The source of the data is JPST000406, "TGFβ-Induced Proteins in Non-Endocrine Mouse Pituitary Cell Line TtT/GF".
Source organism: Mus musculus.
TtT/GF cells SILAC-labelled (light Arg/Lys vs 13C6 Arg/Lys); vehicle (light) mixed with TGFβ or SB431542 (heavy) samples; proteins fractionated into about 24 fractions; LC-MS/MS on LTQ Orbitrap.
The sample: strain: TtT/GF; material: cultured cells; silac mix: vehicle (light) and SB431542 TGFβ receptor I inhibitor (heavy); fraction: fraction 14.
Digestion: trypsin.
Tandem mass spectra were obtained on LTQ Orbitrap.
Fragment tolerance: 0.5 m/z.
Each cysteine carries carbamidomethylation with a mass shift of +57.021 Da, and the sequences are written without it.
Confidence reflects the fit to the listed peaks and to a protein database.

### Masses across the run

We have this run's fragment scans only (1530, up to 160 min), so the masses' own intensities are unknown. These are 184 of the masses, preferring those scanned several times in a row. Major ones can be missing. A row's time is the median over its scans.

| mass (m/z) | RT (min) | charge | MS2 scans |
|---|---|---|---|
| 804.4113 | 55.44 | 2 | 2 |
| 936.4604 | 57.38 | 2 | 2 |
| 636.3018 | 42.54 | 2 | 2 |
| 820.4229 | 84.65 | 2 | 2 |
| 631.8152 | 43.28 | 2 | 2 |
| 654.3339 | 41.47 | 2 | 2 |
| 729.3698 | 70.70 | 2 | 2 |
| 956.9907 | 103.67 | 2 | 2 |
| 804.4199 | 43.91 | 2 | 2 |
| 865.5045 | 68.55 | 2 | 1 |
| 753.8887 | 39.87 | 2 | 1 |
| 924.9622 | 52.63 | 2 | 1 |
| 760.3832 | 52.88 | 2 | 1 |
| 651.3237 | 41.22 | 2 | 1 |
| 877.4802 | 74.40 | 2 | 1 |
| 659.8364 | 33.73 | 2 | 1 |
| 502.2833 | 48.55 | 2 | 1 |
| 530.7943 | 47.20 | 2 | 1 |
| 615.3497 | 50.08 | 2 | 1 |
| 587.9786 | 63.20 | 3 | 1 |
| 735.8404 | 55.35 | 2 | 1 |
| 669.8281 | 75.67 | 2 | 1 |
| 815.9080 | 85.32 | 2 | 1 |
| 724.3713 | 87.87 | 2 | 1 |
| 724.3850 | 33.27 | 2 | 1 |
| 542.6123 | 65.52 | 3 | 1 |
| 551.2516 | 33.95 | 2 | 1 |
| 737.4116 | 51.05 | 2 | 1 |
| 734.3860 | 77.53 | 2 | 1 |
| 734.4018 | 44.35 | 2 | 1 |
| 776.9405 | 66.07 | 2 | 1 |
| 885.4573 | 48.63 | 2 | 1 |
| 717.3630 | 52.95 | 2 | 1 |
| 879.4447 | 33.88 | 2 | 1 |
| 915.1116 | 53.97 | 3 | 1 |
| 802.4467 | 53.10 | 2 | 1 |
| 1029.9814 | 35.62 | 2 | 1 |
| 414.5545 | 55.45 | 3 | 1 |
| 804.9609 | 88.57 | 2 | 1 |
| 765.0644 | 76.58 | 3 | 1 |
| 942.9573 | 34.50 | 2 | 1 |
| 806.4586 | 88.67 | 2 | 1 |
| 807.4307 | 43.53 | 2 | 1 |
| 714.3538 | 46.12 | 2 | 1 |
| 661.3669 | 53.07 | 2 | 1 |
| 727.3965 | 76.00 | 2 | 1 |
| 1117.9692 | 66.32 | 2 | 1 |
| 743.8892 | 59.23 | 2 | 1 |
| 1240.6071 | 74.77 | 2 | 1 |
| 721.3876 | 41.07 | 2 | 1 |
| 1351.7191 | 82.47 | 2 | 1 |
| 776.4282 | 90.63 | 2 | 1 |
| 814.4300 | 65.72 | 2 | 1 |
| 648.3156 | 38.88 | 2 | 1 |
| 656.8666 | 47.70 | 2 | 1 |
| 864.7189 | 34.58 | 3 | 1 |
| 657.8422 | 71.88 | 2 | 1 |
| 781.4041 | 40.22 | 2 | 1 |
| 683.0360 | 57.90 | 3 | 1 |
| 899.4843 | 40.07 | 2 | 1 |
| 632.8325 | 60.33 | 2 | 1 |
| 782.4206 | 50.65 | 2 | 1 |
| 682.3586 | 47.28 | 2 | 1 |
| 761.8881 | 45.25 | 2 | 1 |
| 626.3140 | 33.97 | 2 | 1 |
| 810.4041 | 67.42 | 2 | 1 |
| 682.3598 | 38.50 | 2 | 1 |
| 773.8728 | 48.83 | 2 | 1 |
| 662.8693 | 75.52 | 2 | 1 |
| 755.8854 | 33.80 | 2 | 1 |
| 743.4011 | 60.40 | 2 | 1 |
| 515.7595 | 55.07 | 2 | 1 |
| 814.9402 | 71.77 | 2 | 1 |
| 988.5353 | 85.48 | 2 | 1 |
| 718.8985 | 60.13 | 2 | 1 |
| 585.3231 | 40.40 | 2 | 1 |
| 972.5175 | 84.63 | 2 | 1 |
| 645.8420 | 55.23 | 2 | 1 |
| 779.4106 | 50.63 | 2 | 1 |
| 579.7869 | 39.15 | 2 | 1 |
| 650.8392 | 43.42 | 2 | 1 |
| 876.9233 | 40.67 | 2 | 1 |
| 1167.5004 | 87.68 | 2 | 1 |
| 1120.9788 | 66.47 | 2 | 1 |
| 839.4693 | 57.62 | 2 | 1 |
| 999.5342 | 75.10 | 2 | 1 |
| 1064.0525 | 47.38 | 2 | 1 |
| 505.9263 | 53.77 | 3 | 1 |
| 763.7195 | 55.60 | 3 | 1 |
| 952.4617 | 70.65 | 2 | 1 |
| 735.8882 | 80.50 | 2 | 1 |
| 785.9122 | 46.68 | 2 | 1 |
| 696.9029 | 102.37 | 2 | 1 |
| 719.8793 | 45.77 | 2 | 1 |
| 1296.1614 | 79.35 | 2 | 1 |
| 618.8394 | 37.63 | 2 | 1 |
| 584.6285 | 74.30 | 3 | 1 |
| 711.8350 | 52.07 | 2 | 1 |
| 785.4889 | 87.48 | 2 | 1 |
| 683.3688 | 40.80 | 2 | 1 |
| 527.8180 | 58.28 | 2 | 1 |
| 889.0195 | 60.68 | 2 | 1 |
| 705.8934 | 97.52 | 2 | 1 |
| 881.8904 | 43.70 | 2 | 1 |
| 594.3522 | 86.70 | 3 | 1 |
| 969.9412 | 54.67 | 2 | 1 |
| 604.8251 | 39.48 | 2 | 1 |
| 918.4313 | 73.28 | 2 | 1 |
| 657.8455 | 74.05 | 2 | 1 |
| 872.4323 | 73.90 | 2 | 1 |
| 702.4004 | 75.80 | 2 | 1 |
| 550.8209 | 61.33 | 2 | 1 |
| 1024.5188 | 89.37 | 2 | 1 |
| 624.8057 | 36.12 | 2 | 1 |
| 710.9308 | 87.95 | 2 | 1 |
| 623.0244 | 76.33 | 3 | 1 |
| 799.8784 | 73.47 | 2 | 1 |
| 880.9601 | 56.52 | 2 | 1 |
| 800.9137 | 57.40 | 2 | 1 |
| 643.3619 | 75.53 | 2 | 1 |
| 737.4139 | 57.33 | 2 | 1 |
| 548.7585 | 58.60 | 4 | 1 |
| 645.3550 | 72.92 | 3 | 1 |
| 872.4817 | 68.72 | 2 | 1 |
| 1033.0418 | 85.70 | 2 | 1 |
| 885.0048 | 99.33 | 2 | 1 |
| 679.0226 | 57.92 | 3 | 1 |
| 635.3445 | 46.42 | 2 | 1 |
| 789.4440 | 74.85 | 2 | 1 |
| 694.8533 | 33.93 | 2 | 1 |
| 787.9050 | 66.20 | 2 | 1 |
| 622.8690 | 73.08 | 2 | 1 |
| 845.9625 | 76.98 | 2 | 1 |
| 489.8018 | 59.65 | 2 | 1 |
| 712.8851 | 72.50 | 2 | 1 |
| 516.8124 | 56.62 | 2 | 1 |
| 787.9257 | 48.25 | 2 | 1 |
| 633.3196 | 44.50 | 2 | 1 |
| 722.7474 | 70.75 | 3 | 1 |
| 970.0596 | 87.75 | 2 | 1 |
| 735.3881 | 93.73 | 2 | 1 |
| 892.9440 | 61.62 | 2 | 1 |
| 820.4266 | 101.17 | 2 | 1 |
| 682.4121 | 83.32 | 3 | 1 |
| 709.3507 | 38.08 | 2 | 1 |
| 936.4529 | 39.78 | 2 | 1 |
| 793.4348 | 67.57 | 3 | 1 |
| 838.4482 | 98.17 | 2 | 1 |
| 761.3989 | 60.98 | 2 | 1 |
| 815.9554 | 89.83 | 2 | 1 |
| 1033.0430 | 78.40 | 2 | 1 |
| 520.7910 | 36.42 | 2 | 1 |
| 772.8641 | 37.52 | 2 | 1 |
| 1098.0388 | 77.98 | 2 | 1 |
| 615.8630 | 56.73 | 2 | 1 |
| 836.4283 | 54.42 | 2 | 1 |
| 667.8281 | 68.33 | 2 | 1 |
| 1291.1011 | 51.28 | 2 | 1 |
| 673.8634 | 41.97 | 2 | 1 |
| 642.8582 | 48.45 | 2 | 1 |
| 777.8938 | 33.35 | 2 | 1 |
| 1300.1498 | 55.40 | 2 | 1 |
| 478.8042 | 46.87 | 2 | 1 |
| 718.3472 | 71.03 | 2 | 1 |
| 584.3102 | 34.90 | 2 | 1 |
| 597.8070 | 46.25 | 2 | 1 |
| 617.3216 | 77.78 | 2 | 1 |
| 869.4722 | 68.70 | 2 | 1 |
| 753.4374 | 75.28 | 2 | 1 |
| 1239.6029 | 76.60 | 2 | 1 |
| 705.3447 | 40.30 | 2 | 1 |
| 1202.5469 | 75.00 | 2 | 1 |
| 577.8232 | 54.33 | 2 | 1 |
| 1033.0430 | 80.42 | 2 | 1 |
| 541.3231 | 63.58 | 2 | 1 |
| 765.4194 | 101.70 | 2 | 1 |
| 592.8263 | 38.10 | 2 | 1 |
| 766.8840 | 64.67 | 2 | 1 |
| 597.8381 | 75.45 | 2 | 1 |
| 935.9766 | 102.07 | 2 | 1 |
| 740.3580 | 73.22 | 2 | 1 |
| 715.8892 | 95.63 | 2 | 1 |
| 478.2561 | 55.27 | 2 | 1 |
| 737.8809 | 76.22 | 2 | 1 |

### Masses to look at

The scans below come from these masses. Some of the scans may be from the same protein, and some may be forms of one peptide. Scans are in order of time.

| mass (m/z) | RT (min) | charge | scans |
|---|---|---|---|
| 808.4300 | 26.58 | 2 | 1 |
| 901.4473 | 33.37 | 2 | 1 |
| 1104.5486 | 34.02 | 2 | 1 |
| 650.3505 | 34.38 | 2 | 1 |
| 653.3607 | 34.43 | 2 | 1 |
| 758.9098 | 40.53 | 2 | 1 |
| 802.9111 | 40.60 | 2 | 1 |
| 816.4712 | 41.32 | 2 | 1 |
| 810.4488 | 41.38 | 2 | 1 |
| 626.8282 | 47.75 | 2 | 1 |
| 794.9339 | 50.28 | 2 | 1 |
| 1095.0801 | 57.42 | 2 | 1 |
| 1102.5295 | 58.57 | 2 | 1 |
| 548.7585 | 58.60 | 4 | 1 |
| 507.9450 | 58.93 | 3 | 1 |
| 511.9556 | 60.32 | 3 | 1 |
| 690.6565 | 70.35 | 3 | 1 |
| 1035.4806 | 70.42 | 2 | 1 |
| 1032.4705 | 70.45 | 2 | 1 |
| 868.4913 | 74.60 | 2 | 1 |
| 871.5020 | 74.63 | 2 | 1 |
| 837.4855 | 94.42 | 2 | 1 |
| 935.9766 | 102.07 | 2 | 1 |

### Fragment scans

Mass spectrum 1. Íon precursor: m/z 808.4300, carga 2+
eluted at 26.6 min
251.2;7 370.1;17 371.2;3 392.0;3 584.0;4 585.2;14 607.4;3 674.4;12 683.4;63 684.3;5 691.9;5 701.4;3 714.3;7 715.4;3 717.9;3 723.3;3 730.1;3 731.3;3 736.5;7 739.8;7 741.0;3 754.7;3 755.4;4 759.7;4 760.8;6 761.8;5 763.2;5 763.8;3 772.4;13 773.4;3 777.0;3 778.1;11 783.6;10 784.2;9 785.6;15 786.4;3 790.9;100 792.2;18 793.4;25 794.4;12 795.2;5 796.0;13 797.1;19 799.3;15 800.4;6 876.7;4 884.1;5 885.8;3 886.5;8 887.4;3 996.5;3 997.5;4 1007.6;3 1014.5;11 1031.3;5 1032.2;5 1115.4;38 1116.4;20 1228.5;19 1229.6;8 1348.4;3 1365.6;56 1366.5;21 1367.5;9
Peak assignments: 585.2 is y5 | 714.3 is y6 | 886.5 is y8 | 1014.5 is y9 | 1115.4 is y10 | 1228.5 is y11 | 1365.6 is y12 | 683.4 is y12++ | 739.8 is y13++ | 251.2 is b2 | 730.1 is b6 | 1031.3 is b9 | 996.5 is y9-H2O | 997.5 is y9-NH3 | 674.4 is y12-H2O++ | 370.1 is b3-H2O | 784.2 is b7-NH3 | 799.3 is prec-H2O++ | 371.2 is b3-H2O isotope | 715.4 is y6 isotope | 887.4 is y8 isotope | 1116.4 is y10 isotope | 1229.6 is y11 isotope | 1366.5 is y12 isotope
Possible identities:
* HIHITQATETTTTR(+6.02), 0.99

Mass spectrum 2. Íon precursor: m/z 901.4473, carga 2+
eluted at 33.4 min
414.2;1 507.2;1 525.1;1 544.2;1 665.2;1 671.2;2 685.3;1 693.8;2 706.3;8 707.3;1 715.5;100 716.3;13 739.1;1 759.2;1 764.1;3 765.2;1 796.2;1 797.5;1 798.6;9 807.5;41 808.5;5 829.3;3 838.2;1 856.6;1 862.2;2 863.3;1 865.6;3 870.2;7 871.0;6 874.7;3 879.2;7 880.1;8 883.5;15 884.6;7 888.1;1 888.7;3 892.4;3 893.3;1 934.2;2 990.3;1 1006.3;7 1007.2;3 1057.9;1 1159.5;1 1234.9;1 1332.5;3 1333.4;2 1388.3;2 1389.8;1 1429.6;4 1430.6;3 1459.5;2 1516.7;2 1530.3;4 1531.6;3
Peak assignments: 1006.3 is y9 | 1332.5 is y12 | 1429.6 is y13 | 715.5 is y13++ | 807.5 is y15++ | 1459.5 is b14 | 1530.3 is b15 | 706.3 is y13-H2O++ | 798.6 is y15-H2O++ | 879.2 is b9-H2O | 880.1 is b9-NH3 | 892.4 is prec-H2O++ | 1007.2 is y9 isotope | 1333.4 is y12 isotope | 1430.6 is y13 isotope
Possible identities:
* TSPSPPTQTPHQEAAPR, 0.99

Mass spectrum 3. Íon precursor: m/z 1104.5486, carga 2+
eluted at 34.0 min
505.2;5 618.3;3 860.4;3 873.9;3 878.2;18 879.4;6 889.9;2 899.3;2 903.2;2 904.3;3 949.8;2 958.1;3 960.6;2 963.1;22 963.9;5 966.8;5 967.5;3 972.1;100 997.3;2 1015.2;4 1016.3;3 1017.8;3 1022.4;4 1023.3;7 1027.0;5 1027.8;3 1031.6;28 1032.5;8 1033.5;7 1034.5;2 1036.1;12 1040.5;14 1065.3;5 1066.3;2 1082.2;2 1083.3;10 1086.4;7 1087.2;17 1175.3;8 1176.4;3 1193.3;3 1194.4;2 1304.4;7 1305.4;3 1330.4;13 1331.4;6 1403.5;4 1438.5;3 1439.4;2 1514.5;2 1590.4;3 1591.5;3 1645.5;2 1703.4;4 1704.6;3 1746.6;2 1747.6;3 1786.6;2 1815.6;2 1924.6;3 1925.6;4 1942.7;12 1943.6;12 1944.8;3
Peak assignments: 505.2 is y4 | 618.3 is y5 | 878.2 is y7 | 1304.4 is y10 | 1403.5 is y11 | 1645.5 is y13 | 873.9 is y14++ | 1942.7 is y16 | 972.1 is y16++ | 1036.1 is y17++ | 904.3 is b8 | 1193.3 is b10 | 1330.4 is b11 | 1703.4 is b14 | 1031.6 is b17++ | 997.3 is y8-H2O | 1514.5 is y12-NH3 | 1924.6 is y16-H2O | 1925.6 is y16-NH3 | 963.1 is y16-H2O++ | 1786.6 is b15-H2O | 879.4 is y7 isotope | 1194.4 is b10 isotope | 1305.4 is y10 isotope | 1331.4 is b11 isotope | 1704.6 is b14 isotope | 1943.6 is y16 isotope
Possible identities:
* HKPVTNQVECHPYLTQEK, 0.99

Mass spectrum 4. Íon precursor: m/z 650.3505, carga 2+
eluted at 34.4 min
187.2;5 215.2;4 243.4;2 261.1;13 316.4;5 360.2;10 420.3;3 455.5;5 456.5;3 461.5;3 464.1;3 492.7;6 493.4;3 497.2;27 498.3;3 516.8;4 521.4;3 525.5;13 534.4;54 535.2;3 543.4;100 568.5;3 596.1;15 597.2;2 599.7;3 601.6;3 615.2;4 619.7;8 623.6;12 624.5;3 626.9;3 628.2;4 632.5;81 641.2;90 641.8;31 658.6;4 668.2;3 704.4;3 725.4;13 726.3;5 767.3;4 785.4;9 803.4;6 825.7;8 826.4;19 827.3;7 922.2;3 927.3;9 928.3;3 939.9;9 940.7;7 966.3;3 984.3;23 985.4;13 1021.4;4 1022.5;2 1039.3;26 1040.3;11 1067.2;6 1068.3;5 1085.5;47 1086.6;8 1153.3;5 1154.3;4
Peak assignments: 261.1 is y2 | 360.2 is y3 | 497.2 is y4 | 596.1 is y5 | 725.4 is y6 | 826.4 is y7 | 927.3 is y8 | 984.3 is y9 | 492.7 is y9++ | 1085.5 is y10 | 543.4 is y10++ | 215.2 is b2 | 704.4 is b7 | 803.4 is b8 | 1039.3 is b10 | 534.4 is y10-H2O++ | 785.4 is b8-H2O | 1021.4 is b10-H2O | 187.2 is a2 | 641.2 is prec-H2O++ | 498.3 is y4 isotope | 597.2 is y5 isotope | 726.3 is y6 isotope | 827.3 is y7 isotope | 928.3 is y8 isotope | 985.4 is y9 isotope | 1022.5 is b10-H2O isotope | 1040.3 is b10 isotope | 1086.6 is y10 isotope
Possible identities:
* TLTGTTEVHVNK, 0.99

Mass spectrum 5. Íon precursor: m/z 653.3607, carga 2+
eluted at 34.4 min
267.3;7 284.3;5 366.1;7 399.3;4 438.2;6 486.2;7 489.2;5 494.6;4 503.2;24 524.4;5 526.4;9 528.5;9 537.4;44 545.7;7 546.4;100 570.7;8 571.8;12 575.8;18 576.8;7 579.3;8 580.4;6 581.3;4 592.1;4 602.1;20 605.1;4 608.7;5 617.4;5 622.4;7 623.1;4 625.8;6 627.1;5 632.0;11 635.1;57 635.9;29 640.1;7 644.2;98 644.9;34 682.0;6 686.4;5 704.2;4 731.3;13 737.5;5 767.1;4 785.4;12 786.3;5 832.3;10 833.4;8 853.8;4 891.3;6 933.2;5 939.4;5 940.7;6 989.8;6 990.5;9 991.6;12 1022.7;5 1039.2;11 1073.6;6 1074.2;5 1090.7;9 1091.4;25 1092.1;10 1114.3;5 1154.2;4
Against scan 4, this peptide measures about 6.02 Da heavier. Recurring here: that scan's b7. Moved by the same mass: scan 4's y4 to 503.2, y5 to 602.1, y6 to 731.3, y7 to 832.3, y9 to 990.5.
Peak assignments: 503.2 is y4 | 602.1 is y5 | 731.3 is y6 | 832.3 is y7 | 990.5 is y9 | 1091.4 is y10 | 546.4 is y10++ | 704.2 is b7 | 537.4 is y10-H2O++ | 644.2 is prec-H2O++
Possible identities:
* TLTGTTEVHVNK(+6.02), 0.99

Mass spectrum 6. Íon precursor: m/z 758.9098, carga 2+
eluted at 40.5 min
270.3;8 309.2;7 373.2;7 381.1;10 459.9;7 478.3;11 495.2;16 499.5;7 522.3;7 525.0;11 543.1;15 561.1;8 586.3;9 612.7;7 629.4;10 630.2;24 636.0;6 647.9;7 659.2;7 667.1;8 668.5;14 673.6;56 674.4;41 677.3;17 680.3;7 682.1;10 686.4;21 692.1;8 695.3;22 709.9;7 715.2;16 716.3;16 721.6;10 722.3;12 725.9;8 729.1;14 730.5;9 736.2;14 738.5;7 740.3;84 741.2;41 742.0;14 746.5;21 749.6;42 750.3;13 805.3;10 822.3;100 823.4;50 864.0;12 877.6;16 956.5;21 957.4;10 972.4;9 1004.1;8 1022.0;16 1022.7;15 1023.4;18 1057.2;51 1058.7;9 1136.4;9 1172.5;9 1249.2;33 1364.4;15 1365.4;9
Peak assignments: 381.1 is y3 | 495.2 is y4 | 822.3 is y7 | 956.5 is y8 | 1057.2 is y9 | 1172.5 is y10 | 630.2 is y11++ | 673.6 is y12++ | 730.5 is y13++ | 459.9 is b5 | 561.1 is b6 | 695.3 is b7 | 1136.4 is b11 | 1364.4 is b13 | 805.3 is y7-NH3 | 543.1 is b6-H2O | 677.3 is b7-H2O | 667.1 is a7 | 749.6 is prec-H2O++ | 823.4 is y7 isotope | 957.4 is y8 isotope | 1365.4 is b13 isotope
Possible identities:
* GLSSDTK(+6.02)PMVNLDK(+6.02), 0.99

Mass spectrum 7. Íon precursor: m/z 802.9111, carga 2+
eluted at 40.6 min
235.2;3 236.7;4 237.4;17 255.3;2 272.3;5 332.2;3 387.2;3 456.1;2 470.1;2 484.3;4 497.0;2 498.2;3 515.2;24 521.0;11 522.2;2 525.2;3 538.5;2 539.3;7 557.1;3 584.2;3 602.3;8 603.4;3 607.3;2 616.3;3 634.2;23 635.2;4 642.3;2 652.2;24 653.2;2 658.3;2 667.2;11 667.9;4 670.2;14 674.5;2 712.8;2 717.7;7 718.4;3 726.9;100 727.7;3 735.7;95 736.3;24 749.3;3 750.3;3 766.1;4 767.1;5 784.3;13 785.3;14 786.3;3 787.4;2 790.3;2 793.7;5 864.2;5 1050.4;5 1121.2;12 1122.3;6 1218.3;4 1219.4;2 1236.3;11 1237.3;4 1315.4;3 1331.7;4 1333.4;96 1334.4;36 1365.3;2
Peak assignments: 750.3 is y6 | 864.2 is y7 | 1050.4 is y9 | 1121.2 is y10 | 1236.3 is y11 | 1333.4 is y12 | 667.2 is y12++ | 735.7 is y13++ | 484.3 is b4 | 1315.4 is y12-H2O | 456.1 is a4 | 726.9 is b13++ or y13-H2O++ | 793.7 is prec-H2O++ | 1122.3 is y10 isotope | 1237.3 is y11 isotope | 1334.4 is y12 isotope
Possible identities:
* K(+6.02)HPDASVNFSEFSK(+6.02), 0.99

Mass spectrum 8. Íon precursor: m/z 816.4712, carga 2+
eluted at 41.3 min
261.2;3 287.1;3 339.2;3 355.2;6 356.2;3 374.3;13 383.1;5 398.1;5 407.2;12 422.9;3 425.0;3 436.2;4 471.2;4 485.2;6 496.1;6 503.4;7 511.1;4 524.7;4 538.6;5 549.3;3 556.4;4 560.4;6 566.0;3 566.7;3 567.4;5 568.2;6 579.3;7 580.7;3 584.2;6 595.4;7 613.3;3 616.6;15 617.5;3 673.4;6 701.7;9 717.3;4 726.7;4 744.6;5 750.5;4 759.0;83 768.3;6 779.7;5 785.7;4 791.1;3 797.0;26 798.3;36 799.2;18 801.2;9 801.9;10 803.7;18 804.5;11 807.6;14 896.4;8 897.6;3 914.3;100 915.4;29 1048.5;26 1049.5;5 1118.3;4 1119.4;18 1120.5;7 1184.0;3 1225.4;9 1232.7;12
Peak assignments: 407.2 is y3 | 579.3 is y5 | 914.3 is y8 | 1048.5 is y9 | 524.7 is y9++ | 1119.4 is y10 | 560.4 is y10++ | 1232.7 is y11 | 616.6 is y11++ | 673.4 is y12++ | 701.7 is y13++ | 759.0 is y14++ | 287.1 is b3 | 584.2 is b6 | 1225.4 is b12 | 896.4 is y8-H2O | 383.1 is b4-NH3 | 496.1 is b5-NH3 | 798.3 is b8-NH3 | 485.2 is a5 | 807.6 is prec-H2O++ | 799.2 is b8-NH3 isotope | 897.6 is y8-H2O isotope | 915.4 is y8 isotope | 1049.5 is y9 isotope | 1120.5 is y10 isotope
Possible identities:
* DNGLLAK(+6.02)PTHGDIIR(+6.02), 0.99

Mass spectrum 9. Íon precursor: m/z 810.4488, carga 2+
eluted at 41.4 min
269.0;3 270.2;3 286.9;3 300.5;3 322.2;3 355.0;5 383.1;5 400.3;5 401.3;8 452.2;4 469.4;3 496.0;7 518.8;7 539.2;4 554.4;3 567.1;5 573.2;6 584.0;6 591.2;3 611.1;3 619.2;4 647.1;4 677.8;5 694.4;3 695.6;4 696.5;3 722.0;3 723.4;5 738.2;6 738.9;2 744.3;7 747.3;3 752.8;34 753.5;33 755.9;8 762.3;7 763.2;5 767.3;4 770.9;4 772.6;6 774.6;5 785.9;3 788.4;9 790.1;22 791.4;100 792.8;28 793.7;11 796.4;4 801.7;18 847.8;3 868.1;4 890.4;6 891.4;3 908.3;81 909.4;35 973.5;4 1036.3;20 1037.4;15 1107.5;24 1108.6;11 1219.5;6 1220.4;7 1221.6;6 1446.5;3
Relative to scan 8, the neutral mass is about 12.04 Da lighter. Recurring here: scan 8's b3 and b6. Moved by the same mass, divided by the ion's charge: scan 8's y9 to 1036.3, y9++ to 518.8, y10 to 1107.5, y11 to 1220.4, y14++ to 752.8.
Peak assignments: 401.3 is y3 | 573.2 is y5 | 908.3 is y8 | 1036.3 is y9 | 518.8 is y9++ | 1107.5 is y10 | 1220.4 is y11 | 752.8 is y14++ | 286.9 is b3 | 584.0 is b6 | 1219.5 is b12 | 890.4 is y8-H2O | 269.0 is b3-H2O | 496.0 is b5-NH3 | 567.1 is b6-NH3 | 791.4 is b8-H2O | 909.4 is y8 isotope | 1037.4 is y9 isotope | 1108.6 is y10 isotope | 1221.6 is y11 isotope
Possible identities:
* DNGLLAKPTHGDIIR, 0.99

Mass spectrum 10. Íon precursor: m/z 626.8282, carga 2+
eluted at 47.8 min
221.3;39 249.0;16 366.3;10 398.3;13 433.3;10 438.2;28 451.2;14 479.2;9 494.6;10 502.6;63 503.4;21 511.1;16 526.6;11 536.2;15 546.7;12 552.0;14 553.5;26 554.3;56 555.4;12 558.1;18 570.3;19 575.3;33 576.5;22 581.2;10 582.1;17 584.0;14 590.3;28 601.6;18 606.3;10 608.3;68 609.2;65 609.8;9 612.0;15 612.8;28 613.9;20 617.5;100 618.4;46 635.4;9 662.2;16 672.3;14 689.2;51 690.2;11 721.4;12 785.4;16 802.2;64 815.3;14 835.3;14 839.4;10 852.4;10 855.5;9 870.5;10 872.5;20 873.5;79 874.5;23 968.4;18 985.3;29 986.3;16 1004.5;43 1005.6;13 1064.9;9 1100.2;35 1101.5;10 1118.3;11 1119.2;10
Peak assignments: 438.2 is y4 | 575.3 is y5 | 689.2 is y6 | 802.2 is y7 | 873.5 is y8 | 1004.5 is y9 | 502.6 is y9++ | 249.0 is b2 | 451.2 is b4 | 815.3 is b7 | 872.5 is b8 | 985.3 is b9 | 672.3 is y6-NH3 | 785.4 is y7-NH3 | 968.4 is b9-NH3 | 221.3 is a2 | 617.5 is prec-H2O++ | 690.2 is y6 isotope | 874.5 is y8 isotope | 986.3 is b9 isotope | 1005.6 is y9 isotope
Possible identities:
* TFMALNHGLDK(+6.02), 0.99

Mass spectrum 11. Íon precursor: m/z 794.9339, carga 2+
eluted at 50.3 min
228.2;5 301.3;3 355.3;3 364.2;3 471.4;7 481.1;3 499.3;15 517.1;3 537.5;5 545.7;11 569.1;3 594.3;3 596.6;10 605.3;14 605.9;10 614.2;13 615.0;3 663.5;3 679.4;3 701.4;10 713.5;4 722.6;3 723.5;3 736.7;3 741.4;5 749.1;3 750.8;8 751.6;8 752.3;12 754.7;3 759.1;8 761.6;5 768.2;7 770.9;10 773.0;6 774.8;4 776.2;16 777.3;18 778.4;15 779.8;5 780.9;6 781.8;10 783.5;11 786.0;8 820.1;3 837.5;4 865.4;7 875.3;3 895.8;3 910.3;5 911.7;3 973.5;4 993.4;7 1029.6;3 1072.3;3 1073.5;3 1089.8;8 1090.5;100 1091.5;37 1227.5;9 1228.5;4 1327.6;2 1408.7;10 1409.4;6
Peak assignments: 594.3 is y5 | 752.3 is y7 | 865.4 is y8 | 993.4 is y9 | 1090.5 is y10 | 1227.5 is y11 | 614.2 is y11++ | 499.3 is b4 | 837.5 is b7 | 1408.7 is b13 | 605.3 is y11-H2O++ | 545.7 is y10++ or b10-H2O++ | 786.0 is prec-H2O++ | 1091.5 is y10 isotope | 1228.5 is y11 isotope
Possible identities:
* YVVHPQISALNADR(+6.02), 0.99

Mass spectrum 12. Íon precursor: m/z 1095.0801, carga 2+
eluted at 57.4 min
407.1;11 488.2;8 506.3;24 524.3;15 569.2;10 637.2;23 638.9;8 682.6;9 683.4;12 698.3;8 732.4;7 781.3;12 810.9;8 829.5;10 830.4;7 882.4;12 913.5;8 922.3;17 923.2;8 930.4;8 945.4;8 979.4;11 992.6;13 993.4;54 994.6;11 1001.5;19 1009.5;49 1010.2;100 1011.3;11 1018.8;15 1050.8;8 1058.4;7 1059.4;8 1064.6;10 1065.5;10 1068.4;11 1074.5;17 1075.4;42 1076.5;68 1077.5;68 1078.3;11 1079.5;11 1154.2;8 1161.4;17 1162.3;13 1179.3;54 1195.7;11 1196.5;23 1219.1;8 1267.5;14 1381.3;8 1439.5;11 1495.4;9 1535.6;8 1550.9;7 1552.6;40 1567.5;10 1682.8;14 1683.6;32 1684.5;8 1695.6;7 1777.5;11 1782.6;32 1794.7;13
Peak assignments: 913.5 is y7 | 1010.2 is y8 | 1196.5 is y10 | 1267.5 is y11 | 1381.3 is y12 | 1495.4 is y13 | 1552.6 is y14 | 1683.6 is y15 | 1782.6 is y16 | 407.1 is b4 | 506.3 is b5 | 637.2 is b6 | 922.3 is b9 | 993.4 is b10 | 1179.3 is b12 | 638.9 is b13++ | 1439.5 is b14 | 1567.5 is b15 | 1695.6 is b16 | 1794.7 is b17 | 1018.8 is b19++ | 732.4 is y6-H2O | 1535.6 is y14-NH3 | 488.2 is b5-H2O | 1075.4 is b11-NH3 | 1161.4 is b12-H2O | 923.2 is b9 isotope | 994.6 is b10 isotope | 1011.3 is y8 isotope | 1684.5 is y15 isotope
Possible identities:
* LGHVVMGNNAVSPYQQVIEK(+6.02), 0.99

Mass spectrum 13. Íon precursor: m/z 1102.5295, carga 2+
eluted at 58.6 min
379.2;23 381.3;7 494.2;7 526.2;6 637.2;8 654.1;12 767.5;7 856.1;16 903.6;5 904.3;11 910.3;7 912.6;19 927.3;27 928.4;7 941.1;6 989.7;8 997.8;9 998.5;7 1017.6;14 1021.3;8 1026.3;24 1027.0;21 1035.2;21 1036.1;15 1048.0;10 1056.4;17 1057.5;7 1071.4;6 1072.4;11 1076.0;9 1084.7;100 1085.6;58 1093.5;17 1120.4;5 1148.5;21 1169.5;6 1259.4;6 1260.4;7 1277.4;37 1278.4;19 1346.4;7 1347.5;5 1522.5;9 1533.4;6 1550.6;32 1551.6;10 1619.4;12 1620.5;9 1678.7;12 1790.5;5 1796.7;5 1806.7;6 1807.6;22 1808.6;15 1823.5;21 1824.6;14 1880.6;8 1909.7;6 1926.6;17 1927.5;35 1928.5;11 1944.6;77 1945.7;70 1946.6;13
Peak assignments: 494.2 is y5 | 654.1 is y6 | 767.5 is y7 | 927.3 is y8 | 1056.4 is y9 | 1169.5 is y10 | 1678.7 is y15 | 1807.6 is y16 | 1944.6 is y17 | 1021.3 is y18++ | 526.2 is b4 | 904.3 is b8 | 1035.2 is b9 | 1148.5 is b10 | 1277.4 is b11 | 1550.6 is b13 | 1823.5 is b15 | 1880.6 is b16 | 997.8 is b17++ | 1026.3 is b18++ | 637.2 is y6-NH3 | 910.3 is y8-NH3 | 379.2 is b3-H2O | 1259.4 is b11-H2O | 1260.4 is b11-NH3 | 1533.4 is b13-NH3 | 1806.7 is b15-NH3 | 1120.4 is a10 | 1522.5 is a13 | 1093.5 is prec-H2O++ | 928.4 is y8 isotope | 1036.1 is b9 isotope | 1057.5 is y9 isotope | 1278.4 is b11 isotope | 1551.6 is b13 isotope | 1808.6 is y16 isotope | 1824.6 is b15 isotope | 1945.7 is y17 isotope
Possible identities:
* R(+6.02)PHETGGYMLECLCLGNGK(+6.02), 0.99

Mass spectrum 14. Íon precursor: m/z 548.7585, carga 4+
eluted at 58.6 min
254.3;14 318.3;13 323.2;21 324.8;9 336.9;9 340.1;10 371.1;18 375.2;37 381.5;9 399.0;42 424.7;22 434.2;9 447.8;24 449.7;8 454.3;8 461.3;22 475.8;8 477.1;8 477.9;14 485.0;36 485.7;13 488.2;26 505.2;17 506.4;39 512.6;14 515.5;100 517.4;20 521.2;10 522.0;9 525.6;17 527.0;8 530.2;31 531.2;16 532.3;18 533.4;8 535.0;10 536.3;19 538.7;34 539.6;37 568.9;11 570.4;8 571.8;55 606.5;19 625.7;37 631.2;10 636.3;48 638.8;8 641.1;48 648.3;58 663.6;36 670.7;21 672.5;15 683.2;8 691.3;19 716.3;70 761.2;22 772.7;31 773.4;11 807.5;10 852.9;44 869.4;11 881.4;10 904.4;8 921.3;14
Peak assignments: 318.3 is y3 | 375.2 is y4 | 488.2 is y5 | 648.3 is y6 | 324.8 is y6++ | 761.2 is y7 | 921.3 is y8 | 525.6 is y9++ | 254.3 is b2 | 449.7 is b8++ | 515.5 is b9++ | 571.8 is b10++ | 636.3 is b11++ | 716.3 is b12++ | 772.7 is b13++ | 852.9 is b14++ | 625.7 is b16+++ | 663.6 is b17+++ | 631.2 is y6-NH3 | 904.4 is y8-NH3 | 638.8 is y11-H2O++ | 881.4 is b8-NH3 | 506.4 is b9-H2O++
Possible identities:
* RPHETGGYMLECLCLGNGK, 0.99

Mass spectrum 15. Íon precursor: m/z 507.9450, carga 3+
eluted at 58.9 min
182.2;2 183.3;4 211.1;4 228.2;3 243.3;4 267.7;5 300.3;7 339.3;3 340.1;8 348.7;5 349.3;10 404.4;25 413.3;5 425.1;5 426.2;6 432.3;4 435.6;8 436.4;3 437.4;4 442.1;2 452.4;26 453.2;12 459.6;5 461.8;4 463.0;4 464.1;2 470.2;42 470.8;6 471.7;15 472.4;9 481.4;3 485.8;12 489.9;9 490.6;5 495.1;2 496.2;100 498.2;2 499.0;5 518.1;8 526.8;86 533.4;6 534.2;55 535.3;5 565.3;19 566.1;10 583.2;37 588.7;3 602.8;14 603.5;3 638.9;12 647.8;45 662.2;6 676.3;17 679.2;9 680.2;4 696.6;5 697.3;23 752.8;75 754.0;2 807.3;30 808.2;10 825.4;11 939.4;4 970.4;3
Peak assignments: 534.2 is y4 | 939.4 is y7 | 526.8 is y8++ | 647.8 is y10++ | 679.2 is y5-H2O | 638.9 is y10-H2O++ | 565.3 is b5-H2O | 970.4 is b8-H2O | 485.8 is b8-H2O++ | 602.8 is b10-H2O++ | 676.3 is b11-H2O++ | 349.3 is b6++ or y5++ | 404.4 is b7-H2O++ or y6-H2O++ | 470.2 is b4 or y7++ | 583.2 is b5 or y9++ | 697.3 is y5 or b6 | 825.4 is y6 or b7 | 535.3 is y4 isotope
Possible identities:
* QVEILNQYPHFK(+6.02), 0.99

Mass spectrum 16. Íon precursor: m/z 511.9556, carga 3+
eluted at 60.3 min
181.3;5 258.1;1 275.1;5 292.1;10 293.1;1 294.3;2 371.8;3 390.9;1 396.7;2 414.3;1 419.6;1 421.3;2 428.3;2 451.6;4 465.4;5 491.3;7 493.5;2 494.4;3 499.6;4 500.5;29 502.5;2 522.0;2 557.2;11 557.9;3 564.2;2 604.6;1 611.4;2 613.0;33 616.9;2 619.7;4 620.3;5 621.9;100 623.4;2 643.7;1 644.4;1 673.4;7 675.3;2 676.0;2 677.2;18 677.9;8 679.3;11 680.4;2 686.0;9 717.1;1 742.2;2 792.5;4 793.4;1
Peak assignments: 181.3 is y1 | 679.3 is y6 | 792.5 is y7 | 465.4 is y8++ | 522.0 is y9++ | 557.2 is y10++ | 621.9 is y11++ | 686.0 is y12++ | 292.1 is b2 | 742.2 is b6 | 500.5 is b9++ | 564.2 is b10++ | 677.9 is b12++ | 613.0 is y11-H2O++ | 275.1 is b2-NH3 | 491.3 is b9-H2O++ | 680.4 is y6 isotope | 793.4 is y7 isotope
Possible identities:
* YQEALHLGSQLLR(+6.02), 0.99

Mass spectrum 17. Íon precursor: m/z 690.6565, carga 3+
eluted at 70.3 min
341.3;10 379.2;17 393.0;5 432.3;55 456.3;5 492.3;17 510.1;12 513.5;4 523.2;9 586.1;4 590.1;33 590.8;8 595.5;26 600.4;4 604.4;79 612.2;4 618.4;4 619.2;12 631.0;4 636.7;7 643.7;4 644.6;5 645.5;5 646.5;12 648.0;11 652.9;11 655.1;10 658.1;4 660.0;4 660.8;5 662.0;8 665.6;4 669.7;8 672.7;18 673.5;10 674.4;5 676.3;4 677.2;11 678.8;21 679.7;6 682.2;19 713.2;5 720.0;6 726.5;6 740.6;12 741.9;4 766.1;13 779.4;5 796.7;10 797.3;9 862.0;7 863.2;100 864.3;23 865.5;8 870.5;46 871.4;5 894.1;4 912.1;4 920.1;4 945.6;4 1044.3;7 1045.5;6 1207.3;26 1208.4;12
Peak assignments: 341.3 is y2 | 456.3 is y3 | 619.2 is y4 | 766.1 is y5 | 863.2 is y6 | 432.3 is y6++ | 646.5 is y9++ | 740.6 is y11++ | 796.7 is y12++ | 870.5 is y13++ | 920.1 is y14++ | 779.4 is b8 | 1044.3 is b10 | 523.2 is b10++ | 1207.3 is b11 | 604.4 is b11++ | 652.9 is b12++ | 864.3 is y6 isotope | 1045.5 is b10 isotope | 1208.4 is b11 isotope
Possible identities:
* SGSVFLTSHQYPFYDCR(+6.02), 0.99

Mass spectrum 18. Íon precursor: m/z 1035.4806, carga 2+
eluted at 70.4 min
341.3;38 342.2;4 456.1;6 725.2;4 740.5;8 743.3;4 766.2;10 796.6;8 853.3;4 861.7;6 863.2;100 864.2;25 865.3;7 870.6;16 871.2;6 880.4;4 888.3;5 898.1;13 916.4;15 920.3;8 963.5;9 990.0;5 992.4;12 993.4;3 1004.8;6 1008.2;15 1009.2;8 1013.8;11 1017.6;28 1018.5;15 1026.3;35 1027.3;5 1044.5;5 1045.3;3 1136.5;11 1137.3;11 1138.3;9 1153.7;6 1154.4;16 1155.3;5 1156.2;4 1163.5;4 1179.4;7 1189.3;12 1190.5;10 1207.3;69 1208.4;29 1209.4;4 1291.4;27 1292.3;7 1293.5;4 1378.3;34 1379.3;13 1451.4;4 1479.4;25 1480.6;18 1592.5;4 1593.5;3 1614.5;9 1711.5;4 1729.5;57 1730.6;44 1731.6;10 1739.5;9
The same neutral mass as scan 17, in a different charge state and at about the same time. Shared peaks include scan 17's b11, y2, y3, y5, y6, y11++, y12++ and y13++.
Peak assignments: 341.3 is y2 | 456.1 is y3 | 766.2 is y5 | 863.2 is y6 | 1154.4 is y8 | 1291.4 is y9 | 1378.3 is y10 | 1479.4 is y11 | 740.5 is y11++ | 1592.5 is y12 | 796.6 is y12++ | 1739.5 is y13 | 870.6 is y13++ | 963.5 is y15++ | 992.4 is y16++ | 916.4 is b9 | 1044.5 is b10 | 1207.3 is b11 | 1451.4 is b13 | 1614.5 is b14 | 1729.5 is b15 | 1008.2 is y7-H2O | 1137.3 is y8-NH3 | 898.1 is b9-H2O | 1189.3 is b11-H2O | 1711.5 is b15-H2O | 888.3 is a9 | 1179.4 is a11 | 864.2 is y6 isotope | 1009.2 is y7-H2O isotope | 1045.3 is b10 isotope | 1138.3 is y8-NH3 isotope | 1155.3 is y8 isotope | 1208.4 is b11 isotope | 1292.3 is y9 isotope | 1379.3 is y10 isotope | 1480.6 is y11 isotope | 1593.5 is y12 isotope | 1730.6 is b15 isotope
Possible identities:
* SGSVFLTSHQYPFYDCR(+6.02), 0.99

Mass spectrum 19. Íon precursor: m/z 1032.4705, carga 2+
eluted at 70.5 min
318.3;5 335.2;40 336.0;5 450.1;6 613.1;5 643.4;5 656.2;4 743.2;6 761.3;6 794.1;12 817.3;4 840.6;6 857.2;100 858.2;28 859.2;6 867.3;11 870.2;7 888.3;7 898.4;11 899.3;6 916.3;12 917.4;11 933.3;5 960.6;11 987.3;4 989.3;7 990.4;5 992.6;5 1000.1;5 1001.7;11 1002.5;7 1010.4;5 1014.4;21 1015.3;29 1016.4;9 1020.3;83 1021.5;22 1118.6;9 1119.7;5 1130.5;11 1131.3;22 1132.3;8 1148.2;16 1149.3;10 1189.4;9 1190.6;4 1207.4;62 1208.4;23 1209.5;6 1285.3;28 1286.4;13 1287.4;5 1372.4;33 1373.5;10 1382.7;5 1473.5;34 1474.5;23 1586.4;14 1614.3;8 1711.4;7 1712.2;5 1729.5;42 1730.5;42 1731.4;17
Against scan 18, this peptide measures about 6.02 Da lighter. The peaks in common include that scan's b9, b11 and b15. Moved by the same mass: scan 18's y2 to 335.2, y6 to 857.2, y8 to 1148.2, y9 to 1285.3, y10 to 1372.4.
Peak assignments: 335.2 is y2 | 613.1 is y4 | 857.2 is y6 | 1020.3 is y7 | 1148.2 is y8 | 1285.3 is y9 | 1372.4 is y10 | 1473.5 is y11 | 1586.4 is y12 | 794.1 is y12++ | 867.3 is y13++ | 960.6 is y15++ | 989.3 is y16++ | 916.3 is b9 | 1207.4 is b11 | 1729.5 is b15 | 743.2 is y5-NH3 | 1131.3 is y8-NH3 | 761.3 is b8-H2O | 898.4 is b9-H2O | 1189.4 is b11-H2O | 888.3 is a9 | 858.2 is y6 isotope | 899.3 is b9-H2O isotope | 1132.3 is y8-NH3 isotope | 1149.3 is y8 isotope | 1190.6 is b11-H2O isotope | 1208.4 is b11 isotope | 1286.4 is y9 isotope | 1373.5 is y10 isotope | 1474.5 is y11 isotope | 1730.5 is b15 isotope
Possible identities:
* SGSVFLTSHQYPFYDCR, 0.99

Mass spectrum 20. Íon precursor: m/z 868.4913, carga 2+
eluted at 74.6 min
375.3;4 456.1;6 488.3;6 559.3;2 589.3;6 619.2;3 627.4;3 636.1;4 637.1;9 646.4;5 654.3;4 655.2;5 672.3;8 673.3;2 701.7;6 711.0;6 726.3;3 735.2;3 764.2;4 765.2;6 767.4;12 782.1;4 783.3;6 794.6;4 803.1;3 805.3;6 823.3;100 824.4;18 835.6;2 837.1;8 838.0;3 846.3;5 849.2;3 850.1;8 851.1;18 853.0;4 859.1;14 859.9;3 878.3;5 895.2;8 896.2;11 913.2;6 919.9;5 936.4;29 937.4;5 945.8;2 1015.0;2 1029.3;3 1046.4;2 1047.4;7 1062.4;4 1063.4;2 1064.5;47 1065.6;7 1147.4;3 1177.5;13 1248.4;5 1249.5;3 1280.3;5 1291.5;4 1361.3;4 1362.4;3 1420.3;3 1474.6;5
Peak assignments: 375.3 is y3 | 488.3 is y4 | 726.3 is y6 | 823.3 is y7 | 936.4 is y8 | 1064.5 is y9 | 1177.5 is y10 | 1291.5 is y11 | 646.4 is y11++ | 767.4 is y13++ | 559.3 is b5 | 672.3 is b6 | 913.2 is b8 | 1147.4 is b10 | 1248.4 is b11 | 1474.6 is b13 | 805.3 is y7-H2O | 1046.4 is y9-H2O | 1047.4 is y9-NH3 | 637.1 is y11-H2O++ | 654.3 is b6-H2O | 655.2 is b6-NH3 | 783.3 is b7-NH3 | 895.2 is b8-H2O | 896.2 is b8-NH3 | 859.1 is prec-H2O++ | 673.3 is b6 isotope | 824.4 is y7 isotope | 937.4 is y8 isotope | 1065.6 is y9 isotope | 1249.5 is b11 isotope
Possible identities:
* TTIENIQLPHTLLSR, 0.99

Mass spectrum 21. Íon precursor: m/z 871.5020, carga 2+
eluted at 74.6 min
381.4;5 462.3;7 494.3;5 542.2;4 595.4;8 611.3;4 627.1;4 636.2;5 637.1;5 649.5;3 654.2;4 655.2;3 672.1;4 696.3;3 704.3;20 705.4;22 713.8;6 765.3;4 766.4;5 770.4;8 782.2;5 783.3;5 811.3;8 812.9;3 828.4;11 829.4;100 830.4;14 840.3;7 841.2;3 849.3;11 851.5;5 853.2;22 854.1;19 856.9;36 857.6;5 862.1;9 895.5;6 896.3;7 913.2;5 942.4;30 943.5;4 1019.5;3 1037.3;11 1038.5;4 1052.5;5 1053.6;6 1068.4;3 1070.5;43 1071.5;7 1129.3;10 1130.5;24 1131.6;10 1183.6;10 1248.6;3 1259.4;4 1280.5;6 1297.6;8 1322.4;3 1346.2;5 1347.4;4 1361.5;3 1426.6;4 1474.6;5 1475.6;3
Relative to scan 20, this peptide measures about 6.02 Da heavier. The peaks in common include that scan's b8, b11 and b13. Shifted by that mass: that scan's y4 to 494.3, y7 to 829.4, y8 to 942.4, y9 to 1070.5, y10 to 1183.6.
Peak assignments: 494.3 is y4 | 595.4 is y5 | 829.4 is y7 | 942.4 is y8 | 1070.5 is y9 | 1183.6 is y10 | 1297.6 is y11 | 1426.6 is y12 | 713.8 is y12++ | 770.4 is y13++ | 913.2 is b8 | 1248.6 is b11 | 1361.5 is b12 | 1474.6 is b13 | 811.3 is y7-H2O | 1052.5 is y9-H2O | 542.2 is b5-NH3 | 654.2 is b6-H2O | 782.2 is b7-H2O | 783.3 is b7-NH3 | 896.3 is b8-NH3 | 1129.3 is b10-H2O | 1130.5 is b10-NH3 | 862.1 is prec-H2O++ | 830.4 is y7 isotope | 943.5 is y8 isotope | 1071.5 is y9 isotope | 1131.6 is b10-NH3 isotope | 1475.6 is b13 isotope
Possible identities:
* TTIENIQLPHTLLSR(+6.02), 0.99

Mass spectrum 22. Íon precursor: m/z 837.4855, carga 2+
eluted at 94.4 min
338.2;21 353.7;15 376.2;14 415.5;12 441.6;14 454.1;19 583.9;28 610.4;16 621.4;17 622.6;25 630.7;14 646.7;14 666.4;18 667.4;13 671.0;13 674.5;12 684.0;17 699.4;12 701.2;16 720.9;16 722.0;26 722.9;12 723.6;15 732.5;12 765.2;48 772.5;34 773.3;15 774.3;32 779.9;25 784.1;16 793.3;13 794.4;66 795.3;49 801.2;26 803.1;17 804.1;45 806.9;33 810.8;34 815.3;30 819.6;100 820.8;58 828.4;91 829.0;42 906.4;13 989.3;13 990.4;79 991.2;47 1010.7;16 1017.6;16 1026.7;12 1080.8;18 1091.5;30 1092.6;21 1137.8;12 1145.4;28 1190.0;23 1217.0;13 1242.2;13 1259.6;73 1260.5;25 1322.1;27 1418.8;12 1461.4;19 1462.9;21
Peak assignments: nothing assigned
Possible identities: unidentified

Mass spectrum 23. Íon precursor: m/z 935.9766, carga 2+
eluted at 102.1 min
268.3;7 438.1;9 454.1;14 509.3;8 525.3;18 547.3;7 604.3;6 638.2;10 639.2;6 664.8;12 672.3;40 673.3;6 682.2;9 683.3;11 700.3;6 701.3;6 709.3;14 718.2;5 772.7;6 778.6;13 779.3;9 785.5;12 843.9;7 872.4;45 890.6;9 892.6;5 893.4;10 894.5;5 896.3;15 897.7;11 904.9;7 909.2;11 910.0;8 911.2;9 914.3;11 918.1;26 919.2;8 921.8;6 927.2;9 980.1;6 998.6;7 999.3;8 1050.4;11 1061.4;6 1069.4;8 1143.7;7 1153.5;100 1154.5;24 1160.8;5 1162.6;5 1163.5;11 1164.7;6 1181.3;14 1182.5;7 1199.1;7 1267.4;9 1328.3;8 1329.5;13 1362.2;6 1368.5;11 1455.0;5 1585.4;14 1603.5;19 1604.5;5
Peak assignments: 454.1 is y3 | 525.3 is y4 | 672.3 is y5 | 785.5 is y6 | 872.4 is y7 | 1153.5 is y10 | 1267.4 is y11 | 1368.5 is y12 | 779.3 is y14++ | 604.3 is b6 | 718.2 is b7 | 999.3 is b10 | 1603.5 is b15 | 700.3 is b7-H2O | 911.2 is b9-NH3 | 1069.4 is b11-NH3 | 1181.3 is b12-H2O | 1329.5 is b13-NH3 | 927.2 is prec-H2O++ | 673.3 is y5 isotope | 1154.5 is y10 isotope | 1604.5 is b15 isotope
Possible identities:
* GQETSTNPIASIFAWSR(+6.02), 0.99

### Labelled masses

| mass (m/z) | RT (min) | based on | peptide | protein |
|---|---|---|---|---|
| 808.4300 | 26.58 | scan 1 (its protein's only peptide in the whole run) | HIHITQATETTTTR(+6.02) | Clint1 (rests on one peptide) |
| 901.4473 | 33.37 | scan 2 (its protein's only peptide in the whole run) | TSPSPPTQTPHQEAAPR | Slc4a2 (rests on one peptide) |
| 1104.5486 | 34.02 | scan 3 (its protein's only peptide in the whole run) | HKPVTNQVECHPYLTQEK | Akr1b8 (rests on one peptide) |
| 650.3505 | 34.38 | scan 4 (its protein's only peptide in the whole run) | TLTGTTEVHVNK | Col6a3 (rests on one peptide) |
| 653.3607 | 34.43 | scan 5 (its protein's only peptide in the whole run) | TLTGTTEVHVNK(+6.02) | Col6a3 (rests on one peptide) |
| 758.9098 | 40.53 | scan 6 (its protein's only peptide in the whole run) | GLSSDTK(+6.02)PMVNLDK(+6.02) | Sarnp (rests on one peptide) |
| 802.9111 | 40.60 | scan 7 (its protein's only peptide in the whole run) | K(+6.02)HPDASVNFSEFSK(+6.02) | Hmgb1 (rests on one peptide) |
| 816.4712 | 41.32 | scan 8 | DNGLLAK(+6.02)PTHGDIIR(+6.02) | Oat |
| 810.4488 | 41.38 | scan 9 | DNGLLAKPTHGDIIR | Oat |
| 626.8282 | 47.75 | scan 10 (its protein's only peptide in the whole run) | TFMALNHGLDK(+6.02) | Stim1 (rests on one peptide) |
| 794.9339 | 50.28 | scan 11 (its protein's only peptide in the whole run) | YVVHPQISALNADR(+6.02) | Mrps30 (rests on one peptide) |
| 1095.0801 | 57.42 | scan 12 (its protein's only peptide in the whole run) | LGHVVMGNNAVSPYQQVIEK(+6.02) | Eif3e (rests on one peptide) |
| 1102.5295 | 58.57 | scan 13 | R(+6.02)PHETGGYMLECLCLGNGK(+6.02) | Fn1 |
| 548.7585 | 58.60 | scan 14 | RPHETGGYMLECLCLGNGK | Fn1 |
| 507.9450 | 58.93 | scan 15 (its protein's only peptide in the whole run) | QVEILNQYPHFK(+6.02) | Ephx1 (rests on one peptide) |
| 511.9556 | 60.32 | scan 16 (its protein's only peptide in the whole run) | YQEALHLGSQLLR(+6.02) | Psmd11 (rests on one peptide) |
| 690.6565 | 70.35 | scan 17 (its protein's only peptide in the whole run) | SGSVFLTSHQYPFYDCR(+6.02) | Plxnb2 (rests on one peptide) |
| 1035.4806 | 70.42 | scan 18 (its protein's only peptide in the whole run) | SGSVFLTSHQYPFYDCR(+6.02) | Plxnb2 (rests on one peptide) |
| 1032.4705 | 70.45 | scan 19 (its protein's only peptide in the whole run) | SGSVFLTSHQYPFYDCR | Plxnb2 (rests on one peptide) |
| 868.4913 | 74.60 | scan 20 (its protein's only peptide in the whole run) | TTIENIQLPHTLLSR | Mcm4 (rests on one peptide) |
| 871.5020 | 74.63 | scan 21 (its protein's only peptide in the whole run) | TTIENIQLPHTLLSR(+6.02) | Mcm4 (rests on one peptide) |
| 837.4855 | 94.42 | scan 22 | no label | - |
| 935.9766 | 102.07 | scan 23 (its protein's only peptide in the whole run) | GQETSTNPIASIFAWSR(+6.02) | Idh1 (rests on one peptide) |